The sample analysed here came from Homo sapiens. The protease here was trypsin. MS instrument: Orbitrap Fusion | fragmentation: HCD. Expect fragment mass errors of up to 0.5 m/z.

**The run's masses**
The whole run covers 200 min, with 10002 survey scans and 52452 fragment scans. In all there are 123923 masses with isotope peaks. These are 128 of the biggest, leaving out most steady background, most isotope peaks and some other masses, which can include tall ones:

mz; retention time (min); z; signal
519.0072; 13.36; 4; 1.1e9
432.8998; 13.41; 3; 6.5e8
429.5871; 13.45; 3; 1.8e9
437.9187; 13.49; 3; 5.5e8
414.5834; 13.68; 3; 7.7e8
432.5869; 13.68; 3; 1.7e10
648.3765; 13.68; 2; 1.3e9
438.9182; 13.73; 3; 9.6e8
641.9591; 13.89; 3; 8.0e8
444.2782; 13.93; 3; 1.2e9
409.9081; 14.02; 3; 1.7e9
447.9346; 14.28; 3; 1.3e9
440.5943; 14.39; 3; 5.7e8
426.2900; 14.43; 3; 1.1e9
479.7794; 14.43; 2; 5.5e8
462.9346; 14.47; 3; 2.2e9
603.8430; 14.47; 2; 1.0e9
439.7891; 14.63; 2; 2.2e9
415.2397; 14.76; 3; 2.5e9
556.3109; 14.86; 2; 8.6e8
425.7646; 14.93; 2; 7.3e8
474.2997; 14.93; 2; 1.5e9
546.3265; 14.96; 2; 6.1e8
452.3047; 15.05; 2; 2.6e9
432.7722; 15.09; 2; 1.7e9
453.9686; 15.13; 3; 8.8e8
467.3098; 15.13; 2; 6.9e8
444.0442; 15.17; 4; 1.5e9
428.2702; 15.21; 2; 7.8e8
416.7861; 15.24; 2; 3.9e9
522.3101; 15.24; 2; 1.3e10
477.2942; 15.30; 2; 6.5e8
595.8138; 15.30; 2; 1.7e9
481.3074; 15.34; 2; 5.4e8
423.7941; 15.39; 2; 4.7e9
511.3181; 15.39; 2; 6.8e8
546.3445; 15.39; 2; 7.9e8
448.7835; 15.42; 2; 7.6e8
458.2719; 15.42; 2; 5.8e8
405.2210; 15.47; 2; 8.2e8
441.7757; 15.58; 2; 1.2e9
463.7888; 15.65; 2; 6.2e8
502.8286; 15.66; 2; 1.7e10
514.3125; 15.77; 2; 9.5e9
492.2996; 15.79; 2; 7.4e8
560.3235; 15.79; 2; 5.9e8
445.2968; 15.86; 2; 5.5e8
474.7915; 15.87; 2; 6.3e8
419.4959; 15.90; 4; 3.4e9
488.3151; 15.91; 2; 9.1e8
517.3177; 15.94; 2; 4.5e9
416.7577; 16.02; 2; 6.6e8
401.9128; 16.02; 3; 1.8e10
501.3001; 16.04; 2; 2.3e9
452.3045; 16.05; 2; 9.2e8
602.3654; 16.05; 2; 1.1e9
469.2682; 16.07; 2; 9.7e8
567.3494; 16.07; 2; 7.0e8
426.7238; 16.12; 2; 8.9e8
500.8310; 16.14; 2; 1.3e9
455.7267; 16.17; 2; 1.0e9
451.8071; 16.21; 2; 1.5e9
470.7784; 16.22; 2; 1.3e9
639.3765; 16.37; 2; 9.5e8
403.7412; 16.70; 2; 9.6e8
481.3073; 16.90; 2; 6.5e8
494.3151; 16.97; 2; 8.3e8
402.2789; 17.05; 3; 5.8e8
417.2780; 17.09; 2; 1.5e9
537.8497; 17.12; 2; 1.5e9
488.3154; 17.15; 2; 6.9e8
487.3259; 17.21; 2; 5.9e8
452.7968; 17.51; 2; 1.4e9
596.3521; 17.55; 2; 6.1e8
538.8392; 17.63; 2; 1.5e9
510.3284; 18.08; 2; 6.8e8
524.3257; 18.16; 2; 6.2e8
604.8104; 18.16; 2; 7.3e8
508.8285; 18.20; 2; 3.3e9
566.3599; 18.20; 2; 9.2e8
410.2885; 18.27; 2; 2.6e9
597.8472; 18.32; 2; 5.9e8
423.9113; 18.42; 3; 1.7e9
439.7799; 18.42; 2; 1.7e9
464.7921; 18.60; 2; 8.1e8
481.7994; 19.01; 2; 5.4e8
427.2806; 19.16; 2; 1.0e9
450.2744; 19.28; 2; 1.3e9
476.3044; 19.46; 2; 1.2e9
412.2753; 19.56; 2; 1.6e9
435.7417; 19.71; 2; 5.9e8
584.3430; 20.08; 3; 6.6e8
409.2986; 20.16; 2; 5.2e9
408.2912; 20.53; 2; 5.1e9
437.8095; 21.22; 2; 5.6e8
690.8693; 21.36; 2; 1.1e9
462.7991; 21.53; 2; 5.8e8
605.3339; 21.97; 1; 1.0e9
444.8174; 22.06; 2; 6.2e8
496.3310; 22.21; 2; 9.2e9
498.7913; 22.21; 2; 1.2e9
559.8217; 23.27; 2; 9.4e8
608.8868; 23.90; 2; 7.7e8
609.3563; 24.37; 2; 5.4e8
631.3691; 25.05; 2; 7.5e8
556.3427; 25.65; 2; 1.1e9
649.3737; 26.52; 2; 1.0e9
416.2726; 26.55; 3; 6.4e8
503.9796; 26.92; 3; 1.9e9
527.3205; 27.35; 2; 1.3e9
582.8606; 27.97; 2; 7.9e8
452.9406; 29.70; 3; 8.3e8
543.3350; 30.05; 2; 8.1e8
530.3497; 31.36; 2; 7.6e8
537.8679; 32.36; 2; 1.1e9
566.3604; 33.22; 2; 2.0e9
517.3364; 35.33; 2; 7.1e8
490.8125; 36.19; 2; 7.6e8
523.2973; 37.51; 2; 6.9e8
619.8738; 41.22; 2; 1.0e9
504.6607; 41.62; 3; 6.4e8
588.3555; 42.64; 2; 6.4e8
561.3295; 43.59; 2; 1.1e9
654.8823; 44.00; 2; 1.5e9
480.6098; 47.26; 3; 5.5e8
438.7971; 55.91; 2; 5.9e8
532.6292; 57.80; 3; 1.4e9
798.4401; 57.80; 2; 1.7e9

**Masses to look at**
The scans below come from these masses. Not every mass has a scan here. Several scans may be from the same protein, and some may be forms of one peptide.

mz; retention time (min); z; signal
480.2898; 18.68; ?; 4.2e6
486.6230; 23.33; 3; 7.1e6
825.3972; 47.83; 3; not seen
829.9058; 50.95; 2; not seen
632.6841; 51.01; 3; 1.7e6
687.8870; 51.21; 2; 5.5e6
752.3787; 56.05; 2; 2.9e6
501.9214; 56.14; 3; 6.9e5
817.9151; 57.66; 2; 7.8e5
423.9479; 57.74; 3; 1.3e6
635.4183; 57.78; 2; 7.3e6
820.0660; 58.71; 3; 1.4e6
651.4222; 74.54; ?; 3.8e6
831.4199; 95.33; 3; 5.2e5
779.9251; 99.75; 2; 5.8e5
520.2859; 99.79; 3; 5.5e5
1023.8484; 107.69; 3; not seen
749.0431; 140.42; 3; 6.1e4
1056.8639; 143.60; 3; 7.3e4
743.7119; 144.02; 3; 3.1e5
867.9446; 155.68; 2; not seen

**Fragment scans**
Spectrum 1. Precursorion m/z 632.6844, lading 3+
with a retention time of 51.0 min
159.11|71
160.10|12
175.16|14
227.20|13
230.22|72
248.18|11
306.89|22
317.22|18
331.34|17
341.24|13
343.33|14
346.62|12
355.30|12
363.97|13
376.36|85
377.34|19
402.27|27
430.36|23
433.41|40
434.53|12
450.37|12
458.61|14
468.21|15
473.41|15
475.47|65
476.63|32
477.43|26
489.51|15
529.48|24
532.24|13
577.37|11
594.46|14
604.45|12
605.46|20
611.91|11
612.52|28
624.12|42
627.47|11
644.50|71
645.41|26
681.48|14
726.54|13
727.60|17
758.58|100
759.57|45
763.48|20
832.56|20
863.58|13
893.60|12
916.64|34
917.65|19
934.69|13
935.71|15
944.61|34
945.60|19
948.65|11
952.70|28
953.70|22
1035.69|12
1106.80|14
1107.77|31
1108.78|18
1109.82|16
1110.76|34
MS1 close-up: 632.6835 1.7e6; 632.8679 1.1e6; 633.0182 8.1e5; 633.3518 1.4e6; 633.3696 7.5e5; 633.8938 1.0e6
Interpretation: (tmt)-SIVDNWPENHVK(tmt) - high
From: NAD-dependent malic enzyme, mitochondrial (ME2, P23368)
Peak annotations:
immonium W: 159.11
y3++: 306.89
b1: 317.22
y4++: 363.97
y1: 376.36
y1 13C: 377.34
b2: 430.36
y2: 475.47
b3: 529.48
y3-H2O: 594.46
y3: 612.52
b4: 644.50
b4 13C: 645.41
y4: 726.54
b5: 758.58
b5 13C: 759.57
y6-H2O: 934.69
b6: 944.61
b6 13C: 945.60
y6: 952.70
y6 13C: 953.70

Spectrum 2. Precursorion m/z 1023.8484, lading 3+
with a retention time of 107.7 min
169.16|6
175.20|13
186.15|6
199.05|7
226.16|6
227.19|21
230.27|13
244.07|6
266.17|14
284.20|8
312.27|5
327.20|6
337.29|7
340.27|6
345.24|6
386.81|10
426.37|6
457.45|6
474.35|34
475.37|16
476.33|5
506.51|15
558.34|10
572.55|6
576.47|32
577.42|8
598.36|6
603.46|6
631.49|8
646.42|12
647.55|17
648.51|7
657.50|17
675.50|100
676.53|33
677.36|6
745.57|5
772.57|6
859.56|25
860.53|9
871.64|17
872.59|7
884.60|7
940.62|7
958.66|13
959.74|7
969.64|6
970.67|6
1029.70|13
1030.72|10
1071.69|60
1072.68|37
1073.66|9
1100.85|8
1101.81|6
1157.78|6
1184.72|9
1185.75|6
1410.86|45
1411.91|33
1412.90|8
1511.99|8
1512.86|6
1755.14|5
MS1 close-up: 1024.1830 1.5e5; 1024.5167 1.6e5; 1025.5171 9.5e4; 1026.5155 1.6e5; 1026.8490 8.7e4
Interpretation: (tmt)-ASSTVPVSAAGSANETPEIPDNVGDWLR - high
From: Mitochondrial import receptor subunit TOM6 homolog (TOMM6, Q96B49)
Peak annotations:
y1: 175.20
b6++: 386.81
y3: 474.35
b4-H2O: 558.34
b4: 576.47
b4 13C: 577.42
y5: 646.42
a5: 647.55
b5-H2O or y11++: 657.50
b5: 675.50
b5 13C: 676.53
y6: 745.57
b6: 772.57
y7: 859.56
y7 13C: 860.53
b7: 871.64
b7 13C: 872.59
b8-H2O: 940.62
b8: 958.66
b8 13C: 959.74
b9: 1029.70
b9 13C: 1030.72
y9: 1071.69
y9 13C: 1072.68
b10: 1100.85
b10 13C: 1101.81
b11: 1157.78
y10: 1184.72
y10 13C: 1185.75
y12: 1410.86
y12 13C: 1411.91
y13: 1511.99
y13 13C: 1512.86

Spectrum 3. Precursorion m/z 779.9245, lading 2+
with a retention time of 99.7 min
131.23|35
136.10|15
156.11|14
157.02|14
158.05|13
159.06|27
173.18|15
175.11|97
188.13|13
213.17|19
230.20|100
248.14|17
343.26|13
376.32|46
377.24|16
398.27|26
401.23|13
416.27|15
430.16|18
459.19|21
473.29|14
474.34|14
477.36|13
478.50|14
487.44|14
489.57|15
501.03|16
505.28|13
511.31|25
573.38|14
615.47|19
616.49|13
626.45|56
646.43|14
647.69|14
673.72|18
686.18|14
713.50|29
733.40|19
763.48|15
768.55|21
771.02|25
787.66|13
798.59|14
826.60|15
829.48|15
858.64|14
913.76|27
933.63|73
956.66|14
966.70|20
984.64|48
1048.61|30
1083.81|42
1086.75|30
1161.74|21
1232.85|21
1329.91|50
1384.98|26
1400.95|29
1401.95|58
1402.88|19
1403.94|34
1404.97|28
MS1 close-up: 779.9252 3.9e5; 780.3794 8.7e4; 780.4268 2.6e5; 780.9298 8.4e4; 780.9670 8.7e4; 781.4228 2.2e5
Interpretation: (tmt)-PALDSLSAVWDR - high
From: Holocytochrome c-type synthase (HCCS, P53701)
Peak annotations:
immonium W: 159.06
y1: 175.11
b2: 398.27
y3-NH3: 459.19
b3: 511.31
b4: 626.45
y5: 646.43
b5: 713.50
y6: 733.40
precursor-H2O++: 771.02
b6: 826.60
y7-NH3: 829.48
b7: 913.76
y8: 933.63
b8-H2O: 966.70
b8: 984.64
y9: 1048.61
b9: 1083.81
y10: 1161.74
y11: 1232.85
b11: 1384.98

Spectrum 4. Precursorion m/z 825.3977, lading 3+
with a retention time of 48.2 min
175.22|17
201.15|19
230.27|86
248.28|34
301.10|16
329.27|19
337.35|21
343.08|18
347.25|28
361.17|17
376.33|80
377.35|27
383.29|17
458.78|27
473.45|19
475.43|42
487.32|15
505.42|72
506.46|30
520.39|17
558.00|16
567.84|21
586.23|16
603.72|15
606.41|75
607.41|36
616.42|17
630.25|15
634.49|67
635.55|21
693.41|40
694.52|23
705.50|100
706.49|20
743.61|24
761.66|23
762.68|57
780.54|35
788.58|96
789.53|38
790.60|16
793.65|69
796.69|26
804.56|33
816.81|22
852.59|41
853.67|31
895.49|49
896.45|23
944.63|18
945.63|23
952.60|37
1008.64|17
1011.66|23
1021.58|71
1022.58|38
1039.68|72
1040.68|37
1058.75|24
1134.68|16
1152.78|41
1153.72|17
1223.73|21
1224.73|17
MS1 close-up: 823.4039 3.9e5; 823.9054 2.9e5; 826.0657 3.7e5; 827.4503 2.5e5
Interpretation: (tmt)-SSAMSSDGSLAENGVM(ox)AEEK(tmt) - high
From: Constitutive coactivator of PPAR-gamma-like protein 1 (FAM120A, Q9NZB2)
Peak annotations:
y1 or a2: 376.33
b3: 475.43
y2: 505.42
y2 13C: 506.46
b9++: 520.39
b4: 606.41
b4 13C: 607.41
y3-H2O: 616.42
y3: 634.49
y3 13C: 635.55
b5: 693.41
b5 13C: 694.52
y4: 705.50
y4 13C: 706.49
b14++: 762.68
b6: 780.54
y5: 852.59
b7: 895.49
b7 13C: 896.45
b8: 952.60
y7: 1008.64
b9-H2O: 1021.58
b9-H2O 13C: 1022.58
b9: 1039.68
b9 13C: 1040.68
b10-H2O: 1134.68
b10: 1152.78
b10 13C: 1153.72
b11: 1223.73
b11 13C: 1224.73

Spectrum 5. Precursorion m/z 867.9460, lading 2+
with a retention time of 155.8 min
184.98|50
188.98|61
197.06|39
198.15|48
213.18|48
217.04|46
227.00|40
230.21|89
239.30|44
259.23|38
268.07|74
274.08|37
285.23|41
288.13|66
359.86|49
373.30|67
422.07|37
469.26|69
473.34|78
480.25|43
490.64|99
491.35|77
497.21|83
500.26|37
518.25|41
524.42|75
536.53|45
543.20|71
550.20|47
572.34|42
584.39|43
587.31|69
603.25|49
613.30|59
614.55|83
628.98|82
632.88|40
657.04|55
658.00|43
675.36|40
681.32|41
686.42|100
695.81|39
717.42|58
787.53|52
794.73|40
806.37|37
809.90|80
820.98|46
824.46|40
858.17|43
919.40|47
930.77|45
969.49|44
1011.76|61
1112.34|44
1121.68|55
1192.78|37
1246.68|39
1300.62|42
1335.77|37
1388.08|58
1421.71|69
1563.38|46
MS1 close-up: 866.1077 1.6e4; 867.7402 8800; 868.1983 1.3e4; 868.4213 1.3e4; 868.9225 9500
Interpretation: unknown

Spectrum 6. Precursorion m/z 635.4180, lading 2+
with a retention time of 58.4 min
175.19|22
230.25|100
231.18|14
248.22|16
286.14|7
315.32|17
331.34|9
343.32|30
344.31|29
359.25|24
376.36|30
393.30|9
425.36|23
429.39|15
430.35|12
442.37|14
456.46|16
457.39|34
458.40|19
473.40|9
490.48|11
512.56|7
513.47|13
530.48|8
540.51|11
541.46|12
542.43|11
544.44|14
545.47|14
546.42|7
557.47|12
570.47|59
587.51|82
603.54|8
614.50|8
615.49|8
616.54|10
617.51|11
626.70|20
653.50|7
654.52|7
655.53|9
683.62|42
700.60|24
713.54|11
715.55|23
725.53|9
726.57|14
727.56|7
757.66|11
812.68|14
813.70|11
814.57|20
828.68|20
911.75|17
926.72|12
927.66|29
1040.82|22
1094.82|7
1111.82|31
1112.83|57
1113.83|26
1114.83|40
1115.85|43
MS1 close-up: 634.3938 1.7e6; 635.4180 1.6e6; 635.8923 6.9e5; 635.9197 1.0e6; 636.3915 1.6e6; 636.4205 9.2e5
Interpretation: (tmt)-NLLLPNK(tmt) - fairly high; alternatively (tmt)-NLLLGPGK(tmt) - very low
Another sequence also explains some of the peaks.
From: BCL-6 corepressor-like protein 1 (BCORL1, Q5H9F3)
Peak annotations, taking the likeliest candidate:
b1: 344.31
y1: 376.36
a2: 429.39
b2: 457.39
y2-NH3: 473.40
y2: 490.48
b3: 570.47
y3: 587.51
precursor-H2O++: 626.70
a4: 655.53
b4: 683.62
y4: 700.60
y6: 926.72

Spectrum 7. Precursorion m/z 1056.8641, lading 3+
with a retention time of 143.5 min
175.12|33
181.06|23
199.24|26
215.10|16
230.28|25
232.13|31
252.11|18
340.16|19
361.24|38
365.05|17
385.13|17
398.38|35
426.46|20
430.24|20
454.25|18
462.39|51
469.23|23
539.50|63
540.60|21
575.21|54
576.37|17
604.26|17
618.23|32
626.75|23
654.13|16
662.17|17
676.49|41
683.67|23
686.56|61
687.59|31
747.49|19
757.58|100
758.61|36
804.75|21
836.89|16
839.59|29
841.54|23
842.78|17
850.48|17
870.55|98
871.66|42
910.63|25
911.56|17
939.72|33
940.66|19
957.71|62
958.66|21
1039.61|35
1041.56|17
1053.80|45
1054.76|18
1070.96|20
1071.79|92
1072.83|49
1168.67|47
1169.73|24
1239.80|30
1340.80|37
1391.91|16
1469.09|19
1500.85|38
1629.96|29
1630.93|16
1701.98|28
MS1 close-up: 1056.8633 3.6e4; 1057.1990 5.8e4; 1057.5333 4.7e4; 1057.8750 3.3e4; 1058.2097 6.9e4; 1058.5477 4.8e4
Interpretation: (tmt)-PVIFALSNPTAQAEC(cam)TAEEAYTLTEGR - high
From: NAD-dependent malic enzyme, mitochondrial (ME2, P23368)
Peak annotations:
y1: 175.12
y2-NH3: 215.10
y2: 232.13
y3: 361.24
a2: 398.38
b2: 426.46
y4: 462.39
b3: 539.50
b3 13C: 540.60
y5: 575.21
y5 13C: 576.37
y6: 676.49
b4: 686.56
b4 13C: 687.59
b5: 757.58
b5 13C: 758.61
y7: 839.59
b6: 870.55
b6 13C: 871.66
y8: 910.63
y8 13C: 911.56
b7-H2O: 939.72
b7-H2O 13C: 940.66
b7: 957.71
b7 13C: 958.66
y9: 1039.61
b8-H2O: 1053.80
b8: 1071.79
b8 13C: 1072.83
y10: 1168.67
y10 13C: 1169.73
y11: 1239.80
y12 or b11: 1340.80
b12 or b25++: 1469.09
y13: 1500.85
y14: 1629.96
y14 13C: 1630.93

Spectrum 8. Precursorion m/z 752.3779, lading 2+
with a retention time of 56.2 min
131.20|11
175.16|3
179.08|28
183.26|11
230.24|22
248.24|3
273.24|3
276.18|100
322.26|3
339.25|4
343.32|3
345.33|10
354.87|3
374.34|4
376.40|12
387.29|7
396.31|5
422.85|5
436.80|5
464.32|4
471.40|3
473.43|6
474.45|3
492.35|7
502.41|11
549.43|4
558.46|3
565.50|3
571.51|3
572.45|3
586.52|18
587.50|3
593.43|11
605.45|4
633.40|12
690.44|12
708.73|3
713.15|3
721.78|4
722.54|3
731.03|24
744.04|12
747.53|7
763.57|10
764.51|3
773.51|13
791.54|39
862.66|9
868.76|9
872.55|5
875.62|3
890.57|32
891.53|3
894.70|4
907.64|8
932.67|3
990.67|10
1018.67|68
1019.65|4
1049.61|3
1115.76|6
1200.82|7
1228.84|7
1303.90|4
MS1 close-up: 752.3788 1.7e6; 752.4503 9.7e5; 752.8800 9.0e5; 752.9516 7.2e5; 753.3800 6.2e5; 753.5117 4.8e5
Interpretation: (tmt)-GSQMGTVQPIPC(cam) - high
From: Constitutive coactivator of PPAR-gamma-like protein 1 (FAM120A, Q9NZB2)
Peak annotations:
y1: 179.08
y2: 276.18
b2: 374.34
b3: 502.41
a4: 605.45
b4: 633.40
b5: 690.44
a6: 763.57
b6-H2O: 773.51
b6: 791.54
a7: 862.66
b7-H2O: 872.55
b7: 890.57
b7 13C: 891.53
a8: 990.67
b8: 1018.67
b8 13C: 1019.65
b9: 1115.76
b10: 1228.84

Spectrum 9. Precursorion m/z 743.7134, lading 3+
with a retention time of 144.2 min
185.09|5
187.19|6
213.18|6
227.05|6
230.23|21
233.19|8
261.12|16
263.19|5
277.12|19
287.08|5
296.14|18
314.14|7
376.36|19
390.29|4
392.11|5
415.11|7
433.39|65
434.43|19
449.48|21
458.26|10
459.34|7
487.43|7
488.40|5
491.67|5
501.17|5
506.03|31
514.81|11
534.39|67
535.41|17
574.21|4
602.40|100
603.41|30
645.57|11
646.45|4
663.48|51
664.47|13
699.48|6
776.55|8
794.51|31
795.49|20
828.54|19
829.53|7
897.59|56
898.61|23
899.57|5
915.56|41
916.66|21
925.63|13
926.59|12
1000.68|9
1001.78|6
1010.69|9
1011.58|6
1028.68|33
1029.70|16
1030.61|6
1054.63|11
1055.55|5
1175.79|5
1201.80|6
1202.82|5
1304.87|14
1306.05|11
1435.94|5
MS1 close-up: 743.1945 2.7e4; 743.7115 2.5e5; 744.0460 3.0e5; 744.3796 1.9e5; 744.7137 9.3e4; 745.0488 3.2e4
Interpretation: (tmt)-GSLDPESIFEMMETGK(tmt) - high
From: Exosome complex component RRP42 (EXOSC7, Q15024)
Peak annotations:
y1: 376.36
y2: 433.39
y2 13C: 434.43
b3: 487.43
b8-H2O++: 506.03
b8++: 514.81
y3: 534.39
y3 13C: 535.41
b4: 602.40
b4 13C: 603.41
y4: 663.48
y4 13C: 664.47
b5: 699.48
y5-H2O: 776.55
y5: 794.51
y5 13C: 795.49
b6: 828.54
b6 13C: 829.53
b7-H2O: 897.59
b7-H2O 13C: 898.61
b7: 915.56
b7 13C: 916.66
y6: 925.63
a8: 1000.68
b8-H2O: 1010.69
b8-H2O 13C: 1011.58
b8: 1028.68
b8 13C: 1029.70
y7: 1054.63
y7 13C: 1055.55
b9: 1175.79
y8: 1201.80
y8 13C: 1202.82
b10: 1304.87
b10 13C: 1306.05
b11: 1435.94

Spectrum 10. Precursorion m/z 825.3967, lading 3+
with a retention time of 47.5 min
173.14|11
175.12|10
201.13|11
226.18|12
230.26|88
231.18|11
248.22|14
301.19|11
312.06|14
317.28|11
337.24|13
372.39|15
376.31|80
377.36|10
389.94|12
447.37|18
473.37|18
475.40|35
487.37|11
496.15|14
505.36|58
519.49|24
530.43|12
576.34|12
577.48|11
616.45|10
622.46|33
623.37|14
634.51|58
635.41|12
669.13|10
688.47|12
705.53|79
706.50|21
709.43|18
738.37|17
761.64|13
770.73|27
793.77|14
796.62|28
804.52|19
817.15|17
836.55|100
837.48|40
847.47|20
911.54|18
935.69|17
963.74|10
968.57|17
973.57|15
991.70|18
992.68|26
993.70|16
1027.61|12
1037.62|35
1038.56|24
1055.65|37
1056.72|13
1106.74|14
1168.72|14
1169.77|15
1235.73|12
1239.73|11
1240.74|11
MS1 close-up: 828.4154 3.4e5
The same precursor as scan 4. A modification may sit on another residue here, which would move the fragments between the two sites. Recurring here: scan 4's b3, y2, y3 and y4.
Interpretation: (tmt)-SSAM(ox)SSDGSLAENGVMAEEK(tmt) - high
From: Constitutive coactivator of PPAR-gamma-like protein 1 (FAM120A, Q9NZB2)
Peak annotations:
b1: 317.28
y1: 376.31
y1 13C: 377.36
a3: 447.37
b3: 475.40
y2: 505.36
y3-H2O: 616.45
b4: 622.46
b4 13C: 623.37
y3: 634.51
y3 13C: 635.41
y4-NH3: 688.47
y4: 705.53
y4 13C: 706.50
b5: 709.43
b14-H2O++: 761.64
b14++: 770.73
b6: 796.62
y5: 836.55
y5 13C: 837.48
b7: 911.54
y6: 935.69
b8: 968.57
y17-H2O++: 991.70
y7: 992.68
y7 13C: 993.70
b9-H2O: 1037.62
b9-H2O 13C: 1038.56
b9: 1055.65
b9 13C: 1056.72
y8: 1106.74
b10: 1168.72
y9: 1235.73
b11: 1239.73

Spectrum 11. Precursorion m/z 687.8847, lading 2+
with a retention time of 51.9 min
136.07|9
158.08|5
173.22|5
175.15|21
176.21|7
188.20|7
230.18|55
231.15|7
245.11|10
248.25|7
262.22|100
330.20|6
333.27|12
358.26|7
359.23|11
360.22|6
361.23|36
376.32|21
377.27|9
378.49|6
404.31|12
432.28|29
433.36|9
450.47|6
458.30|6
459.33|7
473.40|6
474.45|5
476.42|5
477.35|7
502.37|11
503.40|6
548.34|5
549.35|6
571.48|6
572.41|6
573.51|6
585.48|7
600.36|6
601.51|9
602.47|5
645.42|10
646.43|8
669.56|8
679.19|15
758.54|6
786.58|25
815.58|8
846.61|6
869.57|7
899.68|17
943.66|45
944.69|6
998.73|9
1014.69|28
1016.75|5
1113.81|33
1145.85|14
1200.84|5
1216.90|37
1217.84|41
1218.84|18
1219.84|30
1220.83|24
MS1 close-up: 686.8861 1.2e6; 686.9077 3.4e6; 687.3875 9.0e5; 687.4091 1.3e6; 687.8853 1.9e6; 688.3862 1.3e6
Interpretation: (tmt)-MAPASVLVDSR - high
From: Zinc phosphodiesterase ELAC protein 2 (ELAC2, Q9BQ52)
Peak annotations:
y1-NH3: 158.08
y1: 175.15
y2-NH3: 245.11
y2: 262.22
a1: 333.27
y3-H2O: 359.23
b1: 361.23
a2: 404.31
b2: 432.28
b2 13C: 433.36
y4-H2O: 458.30
y4-NH3: 459.33
y4: 476.42
y5-H2O: 571.48
b4: 600.36
b5-H2O: 669.56
precursor-H2O++: 679.19
b6: 786.58
y8: 846.61
b7: 899.68
y9: 943.66
y9 13C: 944.69
b8: 998.73
y10: 1014.69
b9: 1113.81
b10: 1200.84

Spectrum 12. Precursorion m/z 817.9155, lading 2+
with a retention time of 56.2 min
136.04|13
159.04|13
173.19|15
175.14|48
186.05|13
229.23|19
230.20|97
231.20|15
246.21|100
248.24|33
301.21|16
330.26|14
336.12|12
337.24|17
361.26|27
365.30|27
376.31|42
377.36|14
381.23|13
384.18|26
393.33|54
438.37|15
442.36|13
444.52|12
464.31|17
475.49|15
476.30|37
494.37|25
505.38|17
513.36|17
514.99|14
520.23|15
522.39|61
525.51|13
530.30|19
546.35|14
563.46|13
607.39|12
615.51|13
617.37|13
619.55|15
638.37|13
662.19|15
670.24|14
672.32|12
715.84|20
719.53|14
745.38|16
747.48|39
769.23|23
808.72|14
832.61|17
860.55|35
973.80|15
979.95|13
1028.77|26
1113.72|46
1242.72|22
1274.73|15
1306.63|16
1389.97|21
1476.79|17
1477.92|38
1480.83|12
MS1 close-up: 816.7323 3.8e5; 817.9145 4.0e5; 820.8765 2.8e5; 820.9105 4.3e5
Interpretation: (tmt)-YEPQLLADDDAR - high
From: Protein C1orf43 (C1orf43, Q9BWL3)
Peak annotations:
immonium Y: 136.04
y1: 175.14
y2-NH3: 229.23
y2: 246.21
y3: 361.26
a1: 365.30
b1: 393.33
y4: 476.30
a2: 494.37
b2-NH3: 505.38
b2: 522.39
b3: 619.55
a4: 719.53
b4: 747.48
a5: 832.61
b5: 860.55
y10: 1113.72
y11: 1242.72
b9: 1274.73

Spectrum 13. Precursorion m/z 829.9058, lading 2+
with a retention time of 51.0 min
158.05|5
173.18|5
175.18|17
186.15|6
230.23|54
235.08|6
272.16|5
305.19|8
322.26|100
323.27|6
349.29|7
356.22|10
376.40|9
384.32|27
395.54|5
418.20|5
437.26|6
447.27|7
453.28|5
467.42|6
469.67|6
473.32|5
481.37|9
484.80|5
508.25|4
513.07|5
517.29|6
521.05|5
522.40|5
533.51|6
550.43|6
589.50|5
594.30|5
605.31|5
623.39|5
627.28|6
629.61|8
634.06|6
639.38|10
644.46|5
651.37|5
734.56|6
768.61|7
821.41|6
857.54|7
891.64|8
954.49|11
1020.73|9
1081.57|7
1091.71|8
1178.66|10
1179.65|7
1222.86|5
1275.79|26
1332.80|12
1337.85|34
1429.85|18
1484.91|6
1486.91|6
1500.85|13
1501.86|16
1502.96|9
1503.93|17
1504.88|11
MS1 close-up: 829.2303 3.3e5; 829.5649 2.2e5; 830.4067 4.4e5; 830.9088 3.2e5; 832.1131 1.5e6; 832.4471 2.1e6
Interpretation: (tmt)-PGPPPSEEAMDFR - high
From: Symplekin (SYMPK, Q92797)
Peak annotations:
y1: 175.18
y2-NH3: 305.19
y2: 322.26
a2: 356.22
b2: 384.32
y3: 437.26
b3: 481.37
y5: 639.38
a6: 734.56
y6: 768.61
b7: 891.64
b8: 1020.73
y9: 1081.57
b9: 1091.71
y10: 1178.66
y10 13C: 1179.65
b10: 1222.86
y11: 1275.79
y12: 1332.80
b11: 1337.85
b12: 1484.91

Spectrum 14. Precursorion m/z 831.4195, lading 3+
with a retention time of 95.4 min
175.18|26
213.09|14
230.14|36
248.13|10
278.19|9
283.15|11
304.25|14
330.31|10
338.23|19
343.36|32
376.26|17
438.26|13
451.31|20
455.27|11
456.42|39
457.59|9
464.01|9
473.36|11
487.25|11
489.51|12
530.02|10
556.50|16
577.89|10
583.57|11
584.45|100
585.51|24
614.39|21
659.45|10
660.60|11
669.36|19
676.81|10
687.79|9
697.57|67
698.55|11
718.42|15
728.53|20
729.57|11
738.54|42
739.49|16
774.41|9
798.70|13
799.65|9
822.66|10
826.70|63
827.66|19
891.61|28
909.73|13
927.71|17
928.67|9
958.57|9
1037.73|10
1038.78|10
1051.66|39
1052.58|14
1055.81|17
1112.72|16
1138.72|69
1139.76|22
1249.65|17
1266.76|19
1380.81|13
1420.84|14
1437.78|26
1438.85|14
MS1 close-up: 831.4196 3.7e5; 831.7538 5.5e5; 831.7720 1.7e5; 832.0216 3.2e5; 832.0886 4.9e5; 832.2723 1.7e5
Interpretation: (tmt)-LLQLETQGNQSC(cam)YNYLYR - high
From: Protein C1orf43 (C1orf43, Q9BWL3)
Peak annotations:
y1: 175.18
y2: 338.23
b1: 343.36
y3: 451.31
b2: 456.42
b2 13C: 457.59
a3: 556.50
b3: 584.45
b3 13C: 585.51
y4: 614.39
b4: 697.57
b4 13C: 698.55
y5: 728.53
y5 13C: 729.57
a5: 798.70
b5: 826.70
b5 13C: 827.66
y6: 891.61
b6-H2O: 909.73
b6: 927.71
b6 13C: 928.67
b7-H2O: 1037.73
y7: 1051.66
y7 13C: 1052.58
b7: 1055.81
b8: 1112.72
y8: 1138.72
y8 13C: 1139.76
y9: 1266.76
y10: 1380.81
y11: 1437.78
y11 13C: 1438.85

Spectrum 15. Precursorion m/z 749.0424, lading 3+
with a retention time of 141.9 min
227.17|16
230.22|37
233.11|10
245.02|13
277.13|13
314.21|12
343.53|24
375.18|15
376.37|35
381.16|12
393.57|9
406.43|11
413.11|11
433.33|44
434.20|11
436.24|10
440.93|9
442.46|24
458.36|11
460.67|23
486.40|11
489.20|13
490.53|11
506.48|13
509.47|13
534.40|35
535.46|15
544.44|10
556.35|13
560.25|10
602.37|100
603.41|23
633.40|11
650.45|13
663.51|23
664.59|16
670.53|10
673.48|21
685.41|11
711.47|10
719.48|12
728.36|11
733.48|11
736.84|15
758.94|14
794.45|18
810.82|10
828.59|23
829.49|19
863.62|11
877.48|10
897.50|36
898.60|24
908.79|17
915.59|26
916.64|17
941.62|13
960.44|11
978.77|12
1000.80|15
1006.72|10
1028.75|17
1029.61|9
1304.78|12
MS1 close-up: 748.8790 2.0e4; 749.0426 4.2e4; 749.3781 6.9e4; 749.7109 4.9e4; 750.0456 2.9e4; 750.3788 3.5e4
Compared with scan 9, the neutral mass is about 15.99 Da heavier. The peaks in common include scan 9's b7, b8, b10, y1, y2, y3, y4 and y5. Moved by the same mass: that scan's y6 to 941.62.
Interpretation: (tmt)-GSLDPESIFEM(ox)METGK(tmt) - fairly high; alternatively (tmt)-GSLDPESIFEMM(ox)ETGK(tmt) - very low
The site of the modification is ambiguous.
From: Exosome complex component RRP42 (EXOSC7, Q15024)
Peak annotations, taking the likeliest candidate:
y1: 376.37
y2: 433.33
y2 13C: 434.20
y3: 534.40
y3 13C: 535.46
b4: 602.37
b4 13C: 603.41
y4: 663.51
y5: 794.45
b6: 828.59
b7-H2O: 897.50
b7-H2O 13C: 898.60
b7: 915.59
b7 13C: 916.64
y6: 941.62
b8: 1028.75
b8 13C: 1029.61
b10: 1304.78

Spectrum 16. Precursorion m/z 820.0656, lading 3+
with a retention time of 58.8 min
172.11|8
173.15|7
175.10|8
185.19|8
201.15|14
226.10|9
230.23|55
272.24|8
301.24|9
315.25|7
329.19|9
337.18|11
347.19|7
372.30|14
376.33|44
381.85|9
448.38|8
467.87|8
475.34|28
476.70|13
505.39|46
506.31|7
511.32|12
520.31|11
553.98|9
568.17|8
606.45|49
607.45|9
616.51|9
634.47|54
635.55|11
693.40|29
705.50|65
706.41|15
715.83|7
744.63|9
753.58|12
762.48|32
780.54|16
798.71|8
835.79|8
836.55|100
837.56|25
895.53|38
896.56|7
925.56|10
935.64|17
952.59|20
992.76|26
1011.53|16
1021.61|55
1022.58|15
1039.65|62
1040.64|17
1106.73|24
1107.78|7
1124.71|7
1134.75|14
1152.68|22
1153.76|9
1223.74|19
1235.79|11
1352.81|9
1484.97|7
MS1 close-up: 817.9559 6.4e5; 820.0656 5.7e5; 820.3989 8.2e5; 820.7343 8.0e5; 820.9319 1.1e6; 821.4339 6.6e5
Compared with scan 10, the neutral mass is about 15.99 Da lighter. Shared peaks include scan 10's b3, y2, y3, y4, y5, y6, y8 and y9. Moved by the same mass: scan 10's b4 to 606.45, b5 to 693.40, b6 to 780.54, b7 to 895.53, b8 to 952.59.
Interpretation: (tmt)-SSAMSSDGSLAENGVMAEEK(tmt) - high
From: Constitutive coactivator of PPAR-gamma-like protein 1 (FAM120A, Q9NZB2)
Peak annotations:
y1 or a2: 376.33
b7++: 448.38
b3: 475.34
y2: 505.39
y2 13C: 506.31
y8++: 553.98
b10-H2O++: 568.17
b4: 606.45
b4 13C: 607.45
y3-H2O: 616.51
y3: 634.47
y3 13C: 635.55
b5: 693.40
y4: 705.50
y4 13C: 706.41
b14-H2O++: 753.58
b14++ or b6-H2O: 762.48
b6: 780.54
y5: 836.55
y5 13C: 837.56
b7: 895.53
b7 13C: 896.56
y6: 935.64
b8: 952.59
y17++ or y7: 992.76
b9-H2O: 1021.61
b9-H2O 13C: 1022.58
b9: 1039.65
b9 13C: 1040.64
y8: 1106.73
y8 13C: 1107.78
a10: 1124.71
b10: 1152.68
b10 13C: 1153.76
b11: 1223.74
y9: 1235.79
b12: 1352.81

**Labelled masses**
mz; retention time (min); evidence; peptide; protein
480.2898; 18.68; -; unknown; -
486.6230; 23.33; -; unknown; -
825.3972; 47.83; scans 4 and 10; (tmt)-SSAM(ox)SSDGSLAENGVMAEEK(tmt); FAM120A
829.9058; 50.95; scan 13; (tmt)-PGPPPSEEAMDFR; SYMPK
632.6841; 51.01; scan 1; (tmt)-SIVDNWPENHVK(tmt); ME2
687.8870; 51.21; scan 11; (tmt)-MAPASVLVDSR; ELAC2
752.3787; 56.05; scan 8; (tmt)-GSQMGTVQPIPC(cam); FAM120A
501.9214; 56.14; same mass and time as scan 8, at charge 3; (tmt)-GSQMGTVQPIPC(cam); FAM120A
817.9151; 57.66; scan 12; (tmt)-YEPQLLADDDAR; C1orf43
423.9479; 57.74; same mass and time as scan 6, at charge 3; (tmt)-NLLLPNK(tmt); BCORL1
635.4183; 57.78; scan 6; (tmt)-NLLLPNK(tmt); BCORL1
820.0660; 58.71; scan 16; (tmt)-SSAMSSDGSLAENGVMAEEK(tmt); FAM120A
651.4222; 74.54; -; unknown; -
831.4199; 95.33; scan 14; (tmt)-LLQLETQGNQSC(cam)YNYLYR; C1orf43
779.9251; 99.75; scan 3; (tmt)-PALDSLSAVWDR; HCCS
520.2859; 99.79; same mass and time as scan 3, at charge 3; (tmt)-PALDSLSAVWDR; HCCS
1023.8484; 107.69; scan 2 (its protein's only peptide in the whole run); (tmt)-ASSTVPVSAAGSANETPEIPDNVGDWLR; TOMM6 (rests on one peptide)
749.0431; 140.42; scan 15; (tmt)-GSLDPESIFEM(ox)METGK(tmt) (site uncertain); EXOSC7
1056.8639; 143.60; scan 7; (tmt)-PVIFALSNPTAQAEC(cam)TAEEAYTLTEGR; ME2
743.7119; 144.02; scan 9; (tmt)-GSLDPESIFEMMETGK(tmt); EXOSC7
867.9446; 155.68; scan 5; unknown; -

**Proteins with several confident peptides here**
- Scans 1 and 7: 2 peptides of NAD-dependent malic enzyme, mitochondrial (ME2, P23368). These scans cover residues 145-156 and 414-440 of its 584 residues.
- Scans 4, 8, 10 and 16: 2 peptides of Constitutive coactivator of PPAR-gamma-like protein 1 (FAM120A, Q9NZB2). These scans cover residues 520-531 and 1040-1059 of its 1118 residues.
- Scans 12 and 14: 2 peptides of Protein C1orf43 (C1orf43, Q9BWL3). These scans cover residues 74-103 of its 253 residues.